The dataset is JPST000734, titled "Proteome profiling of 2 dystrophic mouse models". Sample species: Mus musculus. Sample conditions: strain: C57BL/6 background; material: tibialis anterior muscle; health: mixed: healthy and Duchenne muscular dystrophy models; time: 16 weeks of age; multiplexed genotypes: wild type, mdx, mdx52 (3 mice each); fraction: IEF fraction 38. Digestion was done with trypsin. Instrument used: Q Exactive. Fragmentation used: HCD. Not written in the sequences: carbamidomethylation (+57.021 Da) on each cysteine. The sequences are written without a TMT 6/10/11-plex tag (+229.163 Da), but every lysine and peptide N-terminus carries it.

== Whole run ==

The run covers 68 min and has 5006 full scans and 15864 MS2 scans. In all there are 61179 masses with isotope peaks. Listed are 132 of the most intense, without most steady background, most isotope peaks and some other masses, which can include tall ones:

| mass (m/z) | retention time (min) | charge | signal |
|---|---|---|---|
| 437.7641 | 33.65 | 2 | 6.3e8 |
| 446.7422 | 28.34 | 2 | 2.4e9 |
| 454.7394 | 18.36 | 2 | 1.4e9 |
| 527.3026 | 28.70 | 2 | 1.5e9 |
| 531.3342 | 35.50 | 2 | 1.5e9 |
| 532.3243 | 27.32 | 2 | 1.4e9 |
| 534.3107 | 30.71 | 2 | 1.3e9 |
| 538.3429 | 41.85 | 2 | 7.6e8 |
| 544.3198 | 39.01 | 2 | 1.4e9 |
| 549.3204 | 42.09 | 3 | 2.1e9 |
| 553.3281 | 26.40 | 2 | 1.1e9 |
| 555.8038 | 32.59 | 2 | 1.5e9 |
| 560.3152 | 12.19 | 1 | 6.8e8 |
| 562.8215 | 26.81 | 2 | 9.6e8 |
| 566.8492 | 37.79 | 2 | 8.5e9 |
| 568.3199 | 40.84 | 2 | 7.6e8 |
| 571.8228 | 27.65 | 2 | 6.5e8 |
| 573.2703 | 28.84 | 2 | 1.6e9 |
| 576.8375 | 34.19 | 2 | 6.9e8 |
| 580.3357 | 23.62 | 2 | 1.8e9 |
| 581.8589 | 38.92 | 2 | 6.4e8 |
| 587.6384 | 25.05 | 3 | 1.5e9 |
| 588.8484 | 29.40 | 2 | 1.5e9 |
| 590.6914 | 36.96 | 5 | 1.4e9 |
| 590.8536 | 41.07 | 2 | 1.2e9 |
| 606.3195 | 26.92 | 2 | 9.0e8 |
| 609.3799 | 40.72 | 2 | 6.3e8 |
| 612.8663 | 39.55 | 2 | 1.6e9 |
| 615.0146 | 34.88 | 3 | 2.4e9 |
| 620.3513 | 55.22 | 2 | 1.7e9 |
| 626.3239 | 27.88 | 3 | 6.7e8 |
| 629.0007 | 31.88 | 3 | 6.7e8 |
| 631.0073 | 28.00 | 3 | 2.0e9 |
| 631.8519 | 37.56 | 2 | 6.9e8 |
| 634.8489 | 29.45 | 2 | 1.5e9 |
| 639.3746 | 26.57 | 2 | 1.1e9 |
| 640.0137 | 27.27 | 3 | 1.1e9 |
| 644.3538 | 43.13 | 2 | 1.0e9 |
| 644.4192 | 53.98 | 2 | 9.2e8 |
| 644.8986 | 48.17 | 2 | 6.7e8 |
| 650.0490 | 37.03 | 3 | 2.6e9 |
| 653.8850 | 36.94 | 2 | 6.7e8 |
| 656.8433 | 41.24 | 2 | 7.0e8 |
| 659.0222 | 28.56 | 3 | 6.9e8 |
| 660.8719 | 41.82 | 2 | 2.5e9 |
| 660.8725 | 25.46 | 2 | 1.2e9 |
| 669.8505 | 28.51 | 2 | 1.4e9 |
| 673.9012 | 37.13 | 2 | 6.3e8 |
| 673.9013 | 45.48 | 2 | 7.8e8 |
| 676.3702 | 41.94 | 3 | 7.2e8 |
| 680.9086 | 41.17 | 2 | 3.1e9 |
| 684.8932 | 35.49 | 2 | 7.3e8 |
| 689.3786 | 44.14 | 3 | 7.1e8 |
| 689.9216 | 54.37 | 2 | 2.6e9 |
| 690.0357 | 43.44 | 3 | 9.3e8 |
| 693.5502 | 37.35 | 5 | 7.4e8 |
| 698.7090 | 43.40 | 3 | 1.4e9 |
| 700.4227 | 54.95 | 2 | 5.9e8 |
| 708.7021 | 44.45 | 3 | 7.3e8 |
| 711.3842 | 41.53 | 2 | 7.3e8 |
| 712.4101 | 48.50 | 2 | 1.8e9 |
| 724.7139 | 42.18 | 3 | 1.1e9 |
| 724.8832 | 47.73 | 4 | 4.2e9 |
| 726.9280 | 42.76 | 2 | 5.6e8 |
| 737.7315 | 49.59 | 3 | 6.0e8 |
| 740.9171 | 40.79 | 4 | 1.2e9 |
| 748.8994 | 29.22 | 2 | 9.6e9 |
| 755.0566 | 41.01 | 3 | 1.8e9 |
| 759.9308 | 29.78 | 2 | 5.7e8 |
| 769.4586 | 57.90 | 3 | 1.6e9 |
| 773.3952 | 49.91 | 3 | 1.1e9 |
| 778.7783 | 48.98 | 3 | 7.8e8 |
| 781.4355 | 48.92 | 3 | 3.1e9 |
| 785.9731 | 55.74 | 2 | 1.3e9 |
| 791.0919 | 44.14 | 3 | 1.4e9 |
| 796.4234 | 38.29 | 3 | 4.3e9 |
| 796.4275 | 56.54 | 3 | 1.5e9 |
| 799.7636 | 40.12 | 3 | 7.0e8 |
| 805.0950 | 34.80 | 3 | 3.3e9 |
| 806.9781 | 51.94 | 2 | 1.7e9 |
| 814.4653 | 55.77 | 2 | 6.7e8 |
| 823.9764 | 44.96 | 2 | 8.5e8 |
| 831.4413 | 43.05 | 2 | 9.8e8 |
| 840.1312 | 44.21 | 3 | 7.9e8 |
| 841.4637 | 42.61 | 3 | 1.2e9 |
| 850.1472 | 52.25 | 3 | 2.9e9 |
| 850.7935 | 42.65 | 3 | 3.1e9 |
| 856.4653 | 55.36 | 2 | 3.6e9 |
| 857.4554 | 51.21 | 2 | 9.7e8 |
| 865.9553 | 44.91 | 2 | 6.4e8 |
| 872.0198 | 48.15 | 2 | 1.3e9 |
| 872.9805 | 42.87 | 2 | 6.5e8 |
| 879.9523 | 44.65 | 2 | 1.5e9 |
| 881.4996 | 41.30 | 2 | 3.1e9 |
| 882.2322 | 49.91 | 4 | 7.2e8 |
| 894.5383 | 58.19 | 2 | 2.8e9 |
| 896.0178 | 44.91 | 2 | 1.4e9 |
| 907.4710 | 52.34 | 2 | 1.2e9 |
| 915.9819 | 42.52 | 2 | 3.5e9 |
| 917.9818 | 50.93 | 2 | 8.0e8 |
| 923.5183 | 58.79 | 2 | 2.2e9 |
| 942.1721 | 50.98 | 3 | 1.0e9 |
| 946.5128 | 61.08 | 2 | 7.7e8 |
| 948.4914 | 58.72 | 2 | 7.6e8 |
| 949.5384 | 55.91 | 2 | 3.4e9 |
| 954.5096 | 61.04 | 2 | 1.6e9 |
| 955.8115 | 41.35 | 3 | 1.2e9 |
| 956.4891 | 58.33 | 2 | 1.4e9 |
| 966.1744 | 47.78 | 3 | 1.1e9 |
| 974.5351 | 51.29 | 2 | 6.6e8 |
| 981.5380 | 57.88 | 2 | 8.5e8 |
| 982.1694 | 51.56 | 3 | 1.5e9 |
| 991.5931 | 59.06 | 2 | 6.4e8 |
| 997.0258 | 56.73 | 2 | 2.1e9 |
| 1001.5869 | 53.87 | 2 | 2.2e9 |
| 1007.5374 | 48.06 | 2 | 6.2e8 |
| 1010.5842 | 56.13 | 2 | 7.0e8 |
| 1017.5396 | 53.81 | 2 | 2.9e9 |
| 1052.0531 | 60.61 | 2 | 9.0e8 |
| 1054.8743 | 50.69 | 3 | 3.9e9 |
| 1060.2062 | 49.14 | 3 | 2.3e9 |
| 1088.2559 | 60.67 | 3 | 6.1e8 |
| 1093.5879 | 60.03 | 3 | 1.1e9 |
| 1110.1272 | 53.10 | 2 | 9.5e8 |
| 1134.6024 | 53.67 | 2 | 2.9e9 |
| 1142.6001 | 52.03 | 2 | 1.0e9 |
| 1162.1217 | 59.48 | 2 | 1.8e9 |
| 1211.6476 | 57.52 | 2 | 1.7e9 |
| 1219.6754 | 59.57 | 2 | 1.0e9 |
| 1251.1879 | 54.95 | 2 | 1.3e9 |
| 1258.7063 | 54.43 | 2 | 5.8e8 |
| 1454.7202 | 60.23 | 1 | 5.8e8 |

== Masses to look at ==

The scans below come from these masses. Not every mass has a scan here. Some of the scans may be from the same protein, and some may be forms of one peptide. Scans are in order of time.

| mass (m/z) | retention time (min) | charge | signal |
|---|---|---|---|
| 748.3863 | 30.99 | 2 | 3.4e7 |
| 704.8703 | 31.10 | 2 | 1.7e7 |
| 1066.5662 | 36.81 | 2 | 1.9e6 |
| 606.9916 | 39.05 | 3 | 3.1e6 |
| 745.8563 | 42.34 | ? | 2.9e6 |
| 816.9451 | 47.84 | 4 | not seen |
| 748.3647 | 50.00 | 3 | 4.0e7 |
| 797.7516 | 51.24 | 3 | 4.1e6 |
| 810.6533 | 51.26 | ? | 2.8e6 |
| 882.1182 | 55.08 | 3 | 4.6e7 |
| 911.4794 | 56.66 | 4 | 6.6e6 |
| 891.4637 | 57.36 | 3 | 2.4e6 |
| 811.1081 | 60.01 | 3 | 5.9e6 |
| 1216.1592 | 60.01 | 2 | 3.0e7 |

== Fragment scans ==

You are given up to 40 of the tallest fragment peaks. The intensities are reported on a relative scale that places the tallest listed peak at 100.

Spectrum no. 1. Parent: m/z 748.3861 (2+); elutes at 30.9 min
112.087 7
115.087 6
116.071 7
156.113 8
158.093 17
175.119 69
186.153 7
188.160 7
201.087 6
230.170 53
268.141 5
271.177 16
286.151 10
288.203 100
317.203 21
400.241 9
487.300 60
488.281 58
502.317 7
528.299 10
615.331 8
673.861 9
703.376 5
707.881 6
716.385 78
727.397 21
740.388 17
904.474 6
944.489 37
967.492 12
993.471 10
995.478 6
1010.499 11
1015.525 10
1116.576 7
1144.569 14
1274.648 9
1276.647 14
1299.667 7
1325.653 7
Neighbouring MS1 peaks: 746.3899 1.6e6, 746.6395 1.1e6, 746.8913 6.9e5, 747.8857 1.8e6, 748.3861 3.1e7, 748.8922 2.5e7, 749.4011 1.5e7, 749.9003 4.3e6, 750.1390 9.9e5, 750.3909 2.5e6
Sequence: SM[Oxidation]QSTLDAEIR, 99%
Assigned peaks:
112.087 7 immonium R-NH3
115.087 6 unassigned
116.071 7 unassigned
156.113 8 unassigned
158.093 17 y1-NH3
175.119 69 y1
186.153 7 unassigned
188.160 7 unassigned
201.087 6 internal-AE
230.170 53 tag ion
268.141 5 unassigned
271.177 16 y2-NH3
286.151 10 unassigned
288.203 100 y2
317.203 21 b1
400.241 9 b2-CH4SO
487.300 60 unassigned
488.281 58 y4
502.317 7 unassigned
528.299 10 b3-CH4SO
615.331 8 b4-CH4SO
673.861 9 unassigned
703.376 5 unassigned
707.881 6 unassigned
716.385 78 precursor-CH4SO++
727.397 21 unassigned
740.388 17 unassigned
904.474 6 y8
944.489 37 b7-CH4SO
967.492 12 unassigned
993.471 10 unassigned
995.478 6 unassigned
1010.499 11 unassigned
1015.525 10 b8-CH4SO
1116.576 7 unassigned
1144.569 14 b9-CH4SO
1274.648 9 unassigned
1276.647 14 unassigned
1299.667 7 unassigned
1325.653 7 unassigned

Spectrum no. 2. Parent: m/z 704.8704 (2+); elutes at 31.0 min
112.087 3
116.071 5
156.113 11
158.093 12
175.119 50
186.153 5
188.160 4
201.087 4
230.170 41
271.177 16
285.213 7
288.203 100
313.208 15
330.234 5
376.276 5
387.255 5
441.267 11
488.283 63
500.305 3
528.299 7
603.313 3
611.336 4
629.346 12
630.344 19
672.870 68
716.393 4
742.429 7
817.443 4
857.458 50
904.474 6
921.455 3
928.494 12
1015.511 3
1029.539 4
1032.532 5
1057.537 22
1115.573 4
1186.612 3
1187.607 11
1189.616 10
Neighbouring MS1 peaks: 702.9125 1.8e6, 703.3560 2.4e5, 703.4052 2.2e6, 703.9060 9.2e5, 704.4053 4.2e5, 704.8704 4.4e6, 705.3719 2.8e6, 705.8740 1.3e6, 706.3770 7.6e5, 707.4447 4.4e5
Against scan 1, this peptide measures about 87.03 Da lighter. Recurring here: that scan's y1, y2, y4 and y8.
Sequence: M[Oxidation]QSTLDAEIR, 99%
Assigned peaks:
112.087 3 immonium R-NH3
116.071 5 unassigned
156.113 11 unassigned
158.093 12 y1-NH3
175.119 50 y1
186.153 5 unassigned
188.160 4 unassigned
201.087 4 internal-AE
230.170 41 tag ion
271.177 16 y2-NH3
285.213 7 unassigned
288.203 100 y2
313.208 15 unassigned
330.234 5 unassigned
376.276 5 unassigned
387.255 5 unassigned
441.267 11 b2-CH4SO
488.283 63 y4
500.305 3 unassigned
528.299 7 b3-CH4SO
603.313 3 y5
611.336 4 unassigned
629.346 12 b4-CH4SO
630.344 19 unassigned
672.870 68 precursor-CH4SO++
716.393 4 y6
742.429 7 b5-CH4SO
817.443 4 y7
857.458 50 b6-CH4SO
904.474 6 y8
921.455 3 b6
928.494 12 b7-CH4SO
1015.511 3 y9-NH3
1029.539 4 unassigned
1032.532 5 y9
1057.537 22 b8-CH4SO
1115.573 4 unassigned
1186.612 3 unassigned
1187.607 11 unassigned
1189.616 10 unassigned

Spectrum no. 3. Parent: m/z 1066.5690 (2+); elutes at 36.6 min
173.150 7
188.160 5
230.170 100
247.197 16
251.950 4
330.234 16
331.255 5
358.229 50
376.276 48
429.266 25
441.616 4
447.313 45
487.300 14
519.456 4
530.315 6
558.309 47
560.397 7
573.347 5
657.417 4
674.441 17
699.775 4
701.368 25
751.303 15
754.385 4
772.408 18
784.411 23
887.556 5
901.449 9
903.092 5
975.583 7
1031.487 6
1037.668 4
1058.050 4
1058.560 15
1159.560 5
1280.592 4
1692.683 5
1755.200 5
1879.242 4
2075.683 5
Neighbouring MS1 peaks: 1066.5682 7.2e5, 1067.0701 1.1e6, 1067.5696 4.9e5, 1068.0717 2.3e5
Sequence: QAEE[Methyl]AEEQSNVNLAK, 90%
Assigned peaks:
173.150 7 unassigned
188.160 5 unassigned
230.170 100 tag ion
247.197 16 unassigned
251.950 4 unassigned
330.234 16 a1
331.255 5 unassigned
358.229 50 b1
376.276 48 y1
429.266 25 b2
441.616 4 unassigned
447.313 45 y2
487.300 14 unassigned
519.456 4 unassigned
530.315 6 a3
558.309 47 b3
560.397 7 y3
573.347 5 unassigned
657.417 4 y4-NH3
674.441 17 y4
699.775 4 unassigned
701.368 25 b4
751.303 15 unassigned
754.385 4 unassigned
772.408 18 b5
784.411 23 unassigned
887.556 5 y6
901.449 9 b6
903.092 5 unassigned
975.583 7 unassigned
1031.487 6 unassigned
1037.668 4 unassigned
1058.050 4 precursor-NH3++
1058.560 15 unassigned
1159.560 5 unassigned
1280.592 4 unassigned
1692.683 5 unassigned
1755.200 5 unassigned
1879.242 4 unassigned
2075.683 5 unassigned

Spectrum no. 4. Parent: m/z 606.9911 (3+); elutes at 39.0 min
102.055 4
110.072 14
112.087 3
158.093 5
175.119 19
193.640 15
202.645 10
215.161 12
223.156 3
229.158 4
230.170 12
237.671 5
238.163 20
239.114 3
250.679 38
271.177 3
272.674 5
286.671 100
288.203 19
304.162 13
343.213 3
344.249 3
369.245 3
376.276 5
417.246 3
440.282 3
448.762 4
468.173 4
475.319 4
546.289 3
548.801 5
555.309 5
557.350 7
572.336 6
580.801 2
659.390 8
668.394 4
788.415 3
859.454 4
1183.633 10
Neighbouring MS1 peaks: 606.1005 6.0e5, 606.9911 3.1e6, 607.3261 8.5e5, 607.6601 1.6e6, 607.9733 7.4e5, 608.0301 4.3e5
Sequence: RAN[Deamidated]LM[Oxidation]QAEIEELR, 99%
Assigned peaks:
102.055 4 immonium E
110.072 14 unassigned
112.087 3 immonium R-NH3
158.093 5 y1-NH3
175.119 19 y1
193.640 15 b1++
202.645 10 unassigned
215.161 12 unassigned
223.156 3 unassigned
229.158 4 b2++
230.170 12 tag ion
237.671 5 unassigned
238.163 20 unassigned
239.114 3 unassigned
250.679 38 unassigned
271.177 3 y2-NH3
272.674 5 unassigned
286.671 100 b3++
288.203 19 y2
304.162 13 unassigned
343.213 3 b4++
344.249 3 unassigned
369.245 3 unassigned
376.276 5 unassigned
417.246 3 y3
440.282 3 b2-NH3
448.762 4 unassigned
468.173 4 unassigned
475.319 4 unassigned
546.289 3 y4
548.801 5 unassigned
555.309 5 b3-NH3
557.350 7 unassigned
572.336 6 b3
580.801 2 b8++
659.390 8 unassigned
668.394 4 b4-NH3
788.415 3 y6
859.454 4 y7
1183.633 10 y10-CH4SO

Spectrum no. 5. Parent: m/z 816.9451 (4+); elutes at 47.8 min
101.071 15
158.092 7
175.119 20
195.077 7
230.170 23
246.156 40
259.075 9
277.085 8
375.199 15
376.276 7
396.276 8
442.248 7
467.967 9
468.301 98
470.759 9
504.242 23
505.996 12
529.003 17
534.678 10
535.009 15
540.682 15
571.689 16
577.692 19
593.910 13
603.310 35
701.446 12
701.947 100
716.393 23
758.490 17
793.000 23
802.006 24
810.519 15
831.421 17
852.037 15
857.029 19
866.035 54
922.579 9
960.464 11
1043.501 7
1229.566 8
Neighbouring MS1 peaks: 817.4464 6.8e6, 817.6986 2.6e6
Sequence: KKLETDISQIQGEM[Oxidation]EDIVQ[Deamidated]EAR, 99%
Assigned peaks:
101.071 15 immonium Q
158.092 7 y1-NH3
175.119 20 y1
195.077 7 unassigned
230.170 23 tag ion
246.156 40 y2
259.075 9 internal-EM[Oxidation]-H2O
277.085 8 internal-EM[Oxidation]
375.199 15 y3
376.276 7 unassigned
396.276 8 b4+++
442.248 7 unassigned
467.967 9 unassigned
468.301 98 b6+++
470.759 9 unassigned
504.242 23 y4
505.996 12 b7+++
529.003 17 unassigned
534.678 10 unassigned
535.009 15 b8+++
540.682 15 unassigned
571.689 16 unassigned
577.692 19 b9+++
593.910 13 b4++
603.310 35 y5
701.446 12 unassigned
701.947 100 b6++
716.393 23 y6
758.490 17 b7++
793.000 23 b8-H2O++
802.006 24 b8++
810.519 15 unassigned
831.421 17 y7
852.037 15 unassigned
857.029 19 b9-H2O++
866.035 54 b9++
922.579 9 b10++
960.464 11 y8
1043.501 7 y9-CH4SO
1229.566 8 y11-CH4SO

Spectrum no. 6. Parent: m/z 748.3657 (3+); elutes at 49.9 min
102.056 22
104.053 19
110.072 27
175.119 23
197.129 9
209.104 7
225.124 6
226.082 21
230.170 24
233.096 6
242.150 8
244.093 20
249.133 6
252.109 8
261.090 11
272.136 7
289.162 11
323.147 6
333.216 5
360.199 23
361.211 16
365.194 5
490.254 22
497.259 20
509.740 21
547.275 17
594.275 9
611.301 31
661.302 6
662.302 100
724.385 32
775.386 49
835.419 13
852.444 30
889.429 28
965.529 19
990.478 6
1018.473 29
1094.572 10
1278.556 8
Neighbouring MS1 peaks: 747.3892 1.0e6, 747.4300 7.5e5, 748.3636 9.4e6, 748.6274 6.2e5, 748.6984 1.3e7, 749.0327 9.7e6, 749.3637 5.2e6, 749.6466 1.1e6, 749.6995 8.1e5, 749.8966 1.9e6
Sequence: MEGDLNEMEIQLNHANR, 99%
Assigned peaks:
102.056 22 immonium E
104.053 19 immonium M
110.072 27 immonium H
175.119 23 y1
197.129 9 unassigned
209.104 7 internal-HA
225.124 6 unassigned
226.082 21 internal-NE-H2O
230.170 24 tag ion
233.096 6 internal-EM-CO
242.150 8 internal-IQ
244.093 20 internal-NE
249.133 6 y4++
252.109 8 internal-NH
261.090 11 internal-EM
272.136 7 y2-NH3
289.162 11 y2
323.147 6 internal-NHA
333.216 5 a1
360.199 23 y3
361.211 16 b1
365.194 5 internal-LNH
490.254 22 b2
497.259 20 y4
509.740 21 unassigned
547.275 17 b3
594.275 9 y5-NH3
611.301 31 y5
661.302 6 unassigned
662.302 100 b4
724.385 32 y6
775.386 49 b5
835.419 13 y7-NH3
852.444 30 y7
889.429 28 b6
965.529 19 y8
990.478 6 a7
1018.473 29 b7
1094.572 10 y9
1278.556 8 b9

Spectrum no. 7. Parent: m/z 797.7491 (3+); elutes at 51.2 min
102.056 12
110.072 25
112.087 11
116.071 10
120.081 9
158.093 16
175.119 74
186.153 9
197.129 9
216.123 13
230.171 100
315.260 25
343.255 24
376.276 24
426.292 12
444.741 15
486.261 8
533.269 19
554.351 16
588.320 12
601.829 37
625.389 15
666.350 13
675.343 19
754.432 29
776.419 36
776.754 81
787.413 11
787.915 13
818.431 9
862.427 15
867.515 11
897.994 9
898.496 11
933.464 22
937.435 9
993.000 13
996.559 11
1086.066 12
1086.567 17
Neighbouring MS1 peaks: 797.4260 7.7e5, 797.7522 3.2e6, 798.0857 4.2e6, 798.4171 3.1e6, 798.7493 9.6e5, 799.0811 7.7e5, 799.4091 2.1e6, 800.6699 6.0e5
Sequence: LM[Oxidation]QAEIEELRASLEQTER, 85%; else none of these, 15%
Assigned peaks:
102.056 12 immonium E
110.072 25 unassigned
112.087 11 immonium R-NH3
116.071 10 unassigned
120.081 9 unassigned
158.093 16 y1-NH3
175.119 74 y1
186.153 9 unassigned
197.129 9 unassigned
216.123 13 unassigned
230.171 100 tag ion
315.260 25 a1
343.255 24 b1
376.276 24 unassigned
426.292 12 b2-CH4SO
444.741 15 unassigned
486.261 8 unassigned
533.269 19 y4
554.351 16 b3-CH4SO
588.320 12 unassigned
601.829 37 y10++
625.389 15 b4-CH4SO
666.350 13 y11++
675.343 19 unassigned
754.432 29 b5-CH4SO
776.419 36 precursor-CH4SO+++
776.754 81 precursor-CH4SO+++ 13C
787.413 11 y13++
787.915 13 y13++ 13C
818.431 9 b5
862.427 15 y7
867.515 11 b6-CH4SO
897.994 9 unassigned
898.496 11 unassigned
933.464 22 y8
937.435 9 unassigned
993.000 13 unassigned
996.559 11 b7-CH4SO
1086.066 12 unassigned
1086.567 17 unassigned

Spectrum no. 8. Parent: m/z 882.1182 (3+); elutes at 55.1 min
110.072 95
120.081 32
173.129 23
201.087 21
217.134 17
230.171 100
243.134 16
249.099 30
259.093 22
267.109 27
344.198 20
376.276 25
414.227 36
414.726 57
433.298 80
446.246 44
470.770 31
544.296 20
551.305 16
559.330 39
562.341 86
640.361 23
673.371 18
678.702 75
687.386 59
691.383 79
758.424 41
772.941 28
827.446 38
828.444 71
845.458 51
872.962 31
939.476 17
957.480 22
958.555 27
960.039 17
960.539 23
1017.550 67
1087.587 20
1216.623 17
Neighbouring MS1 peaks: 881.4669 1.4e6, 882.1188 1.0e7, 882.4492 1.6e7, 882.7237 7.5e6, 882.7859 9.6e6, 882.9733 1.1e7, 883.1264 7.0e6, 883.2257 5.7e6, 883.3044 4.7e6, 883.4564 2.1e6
Sequence: SELQASLEEAEASLEHEEGK, 99%
Assigned peaks:
110.072 95 immonium H
120.081 32 unassigned
173.129 23 unassigned
201.087 21 internal-EA
217.134 17 unassigned
230.171 100 tag ion
243.134 16 internal-EL
249.099 30 internal-EH-H2O
259.093 22 internal-EE
267.109 27 internal-EH
344.198 20 unassigned
376.276 25 y1
414.227 36 unassigned
414.726 57 y5++
433.298 80 y2
446.246 44 b2
470.770 31 unassigned
544.296 20 unassigned
551.305 16 unassigned
559.330 39 b3
562.341 86 y3
640.361 23 unassigned
673.371 18 y4-H2O
678.702 75 unassigned
687.386 59 b4
691.383 79 y4
758.424 41 b5
772.941 28 unassigned
827.446 38 b6-H2O
828.444 71 y5
845.458 51 b6
872.962 31 unassigned
939.476 17 y6-H2O
957.480 22 y6
958.555 27 unassigned
960.039 17 unassigned
960.539 23 unassigned
1017.550 67 unassigned
1087.587 20 b8
1216.623 17 b9

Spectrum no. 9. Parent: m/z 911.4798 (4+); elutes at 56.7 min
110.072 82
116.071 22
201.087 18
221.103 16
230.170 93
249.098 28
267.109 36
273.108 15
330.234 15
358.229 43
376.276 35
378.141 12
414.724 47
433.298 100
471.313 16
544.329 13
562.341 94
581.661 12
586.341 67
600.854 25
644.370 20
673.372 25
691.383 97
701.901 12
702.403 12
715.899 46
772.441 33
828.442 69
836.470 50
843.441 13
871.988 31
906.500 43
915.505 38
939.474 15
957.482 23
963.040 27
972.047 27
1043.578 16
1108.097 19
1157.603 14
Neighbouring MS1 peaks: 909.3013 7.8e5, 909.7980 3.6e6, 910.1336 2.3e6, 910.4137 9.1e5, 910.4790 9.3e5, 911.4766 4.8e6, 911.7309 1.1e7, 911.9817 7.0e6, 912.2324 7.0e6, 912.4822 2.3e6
Compared with scan 8, this peptide measures about 998.56 Da heavier. The peaks in common include that scan's y1, y2, y3, y4, y5, y5++ and y6.
Sequence: QIDQEKSE[Methyl]LQASLE[Methyl]EAEASLEHEEGK, 75%; else QIDQEKSE[Methyl]LQASLEE[Methyl]AEASLEHEEGK, 10%; else none of these, 15%
The peaks do not settle the modification site.
Assigned peaks (first sequence):
110.072 82 immonium H
116.071 22 unassigned
201.087 18 internal-EA
221.103 16 unassigned
230.170 93 tag ion
249.098 28 internal-EH-H2O
267.109 36 internal-EH
273.108 15 internal-E[Methyl]E
330.234 15 a1
358.229 43 b1
376.276 35 y1
378.141 12 unassigned
414.724 47 y5++
433.298 100 y2
471.313 16 b2
544.329 13 y3-H2O
562.341 94 y3
581.661 12 unassigned
586.341 67 b3
600.854 25 b6++
644.370 20 b7++
673.372 25 y4-H2O
691.383 97 y4
701.901 12 unassigned
702.403 12 internal-QEKS
715.899 46 b8++
772.441 33 b9++
828.442 69 y5
836.470 50 b10++
843.441 13 b5
871.988 31 b11++
906.500 43 b12-H2O++
915.505 38 b12++
939.474 15 y6-H2O
957.482 23 y6
963.040 27 b13-H2O++
972.047 27 b13++
1043.578 16 b14++
1108.097 19 b15++
1157.603 14 y8

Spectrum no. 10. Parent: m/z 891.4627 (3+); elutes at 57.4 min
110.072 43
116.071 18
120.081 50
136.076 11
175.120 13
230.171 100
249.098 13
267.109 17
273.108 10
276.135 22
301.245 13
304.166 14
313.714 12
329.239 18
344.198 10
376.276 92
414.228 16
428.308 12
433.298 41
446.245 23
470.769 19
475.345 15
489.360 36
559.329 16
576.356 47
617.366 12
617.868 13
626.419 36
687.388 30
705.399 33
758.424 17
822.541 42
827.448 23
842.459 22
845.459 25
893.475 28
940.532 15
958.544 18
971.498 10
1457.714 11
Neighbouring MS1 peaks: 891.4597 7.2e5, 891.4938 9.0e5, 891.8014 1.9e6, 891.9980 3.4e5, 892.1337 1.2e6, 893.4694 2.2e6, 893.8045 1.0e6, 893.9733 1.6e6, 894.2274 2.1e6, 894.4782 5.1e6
Sequence: SELQASLE[Methyl]EAEASLEHEE[Methyl]GK, 30%; else SELQASLEE[Methyl]AEASLEHEE[Methyl]GK, 30%; else SELQASLEEAE[Methyl]ASLEHEE[Methyl]GK, 30%; else none of these, 10%
The peaks do not settle the modification site.
Assigned peaks (first sequence):
110.072 43 immonium H
116.071 18 unassigned
120.081 50 unassigned
136.076 11 unassigned
175.120 13 unassigned
230.171 100 tag ion
249.098 13 internal-EH-H2O
267.109 17 internal-EH
273.108 10 internal-E[Methyl]E
276.135 22 unassigned
301.245 13 unassigned
304.166 14 unassigned
313.714 12 unassigned
329.239 18 unassigned
344.198 10 y4-H2O++
376.276 92 y1
414.228 16 unassigned
428.308 12 unassigned
433.298 41 y2
446.245 23 b2
470.769 19 unassigned
475.345 15 unassigned
489.360 36 unassigned
559.329 16 b3
576.356 47 y3
617.366 12 unassigned
617.868 13 unassigned
626.419 36 unassigned
687.388 30 b4
705.399 33 y4
758.424 17 b5
822.541 42 unassigned
827.448 23 b6-H2O
842.459 22 y5
845.459 25 b6
893.475 28 unassigned
940.532 15 b7-H2O
958.544 18 b7
971.498 10 y6
1457.714 11 unassigned

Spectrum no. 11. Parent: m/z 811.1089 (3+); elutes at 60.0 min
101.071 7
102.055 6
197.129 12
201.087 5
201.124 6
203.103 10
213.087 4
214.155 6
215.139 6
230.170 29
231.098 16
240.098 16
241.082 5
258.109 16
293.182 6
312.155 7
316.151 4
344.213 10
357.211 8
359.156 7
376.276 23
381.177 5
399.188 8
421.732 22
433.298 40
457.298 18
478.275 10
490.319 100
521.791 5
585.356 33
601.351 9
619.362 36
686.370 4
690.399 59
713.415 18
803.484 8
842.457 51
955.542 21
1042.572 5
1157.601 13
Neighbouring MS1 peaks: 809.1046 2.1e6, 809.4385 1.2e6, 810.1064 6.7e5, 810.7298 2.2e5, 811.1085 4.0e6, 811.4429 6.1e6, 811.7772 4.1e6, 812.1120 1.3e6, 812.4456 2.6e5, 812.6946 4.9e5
Sequence: NLQQEISDLTEQIAEGGK, 99%
Assigned peaks:
101.071 7 immonium Q
102.055 6 immonium E
197.129 12 internal-LT-H2O
201.087 5 internal-AE
201.124 6 internal-IS
203.103 10 internal-TE-CO
213.087 4 internal-TE-H2O
214.155 6 unassigned
215.139 6 internal-LT
230.170 29 tag ion
231.098 16 internal-TE
240.098 16 internal-QE-H2O
241.082 5 unassigned
258.109 16 internal-QE
293.182 6 unassigned
312.155 7 unassigned
316.151 4 internal-ISD
344.213 10 b1
357.211 8 unassigned
359.156 7 internal-TEQ
376.276 23 y1
381.177 5 unassigned
399.188 8 unassigned
421.732 22 unassigned
433.298 40 y2
457.298 18 b2
478.275 10 unassigned
490.319 100 y3
521.791 5 y8-H2O++
585.356 33 b3
601.351 9 y4-H2O
619.362 36 y4
686.370 4 y11-H2O++
690.399 59 y5
713.415 18 b4
803.484 8 y6
842.457 51 b5
955.542 21 b6
1042.572 5 b7
1157.601 13 b8

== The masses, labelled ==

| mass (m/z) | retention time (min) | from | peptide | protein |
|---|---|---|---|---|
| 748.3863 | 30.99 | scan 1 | SM[Oxidation]QSTLDAEIR | Myh4 (or a close relative) |
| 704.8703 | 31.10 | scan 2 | M[Oxidation]QSTLDAEIR | Myh4 (or a close relative) |
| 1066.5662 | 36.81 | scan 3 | QAEE[Methyl]AEEQSNVNLAK | Myh4 (or a close relative) |
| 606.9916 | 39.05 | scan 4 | RAN[Deamidated]LM[Oxidation]QAEIEELR | Myh4 |
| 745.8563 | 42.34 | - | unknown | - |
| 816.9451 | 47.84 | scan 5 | KKLETDISQIQGEM[Oxidation]EDIVQ[Deamidated]EAR | Myh4 (or a close relative) |
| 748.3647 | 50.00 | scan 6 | MEGDLNEMEIQLNHANR | Myh4 (or a close relative) |
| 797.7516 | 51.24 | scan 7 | LM[Oxidation]QAEIEELRASLEQTER | Myh4 |
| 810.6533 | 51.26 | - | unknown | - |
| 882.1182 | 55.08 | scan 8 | SELQASLEEAEASLEHEEGK | Myh4 |
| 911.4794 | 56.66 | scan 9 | QIDQEKSE[Methyl]LQASLE[Methyl]EAEASLEHEEGK (site uncertain) | Myh4 |
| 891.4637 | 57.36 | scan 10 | SELQASLE[Methyl]EAEASLEHEE[Methyl]GK (site uncertain) | Myh4 |
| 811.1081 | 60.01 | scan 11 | NLQQEISDLTEQIAEGGK | Myh4 (or a close relative) |
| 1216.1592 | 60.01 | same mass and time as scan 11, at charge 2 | NLQQEISDLTEQIAEGGK | Myh4 (or a close relative) |

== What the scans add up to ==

- Scans 1, 2, 3, 4, 5, 6, 7, 8, 9, 10 and 11: 10 peptides of Myosin-4 (Myh4, Q5SX39). These scans cover residues 1508-1525, 1536-1561, 1600-1610, 1622-1638, 1681-1701, 1732-1753 and 1885-1899 of its 1939 residues. 6 of the peptides could also come from a close relative.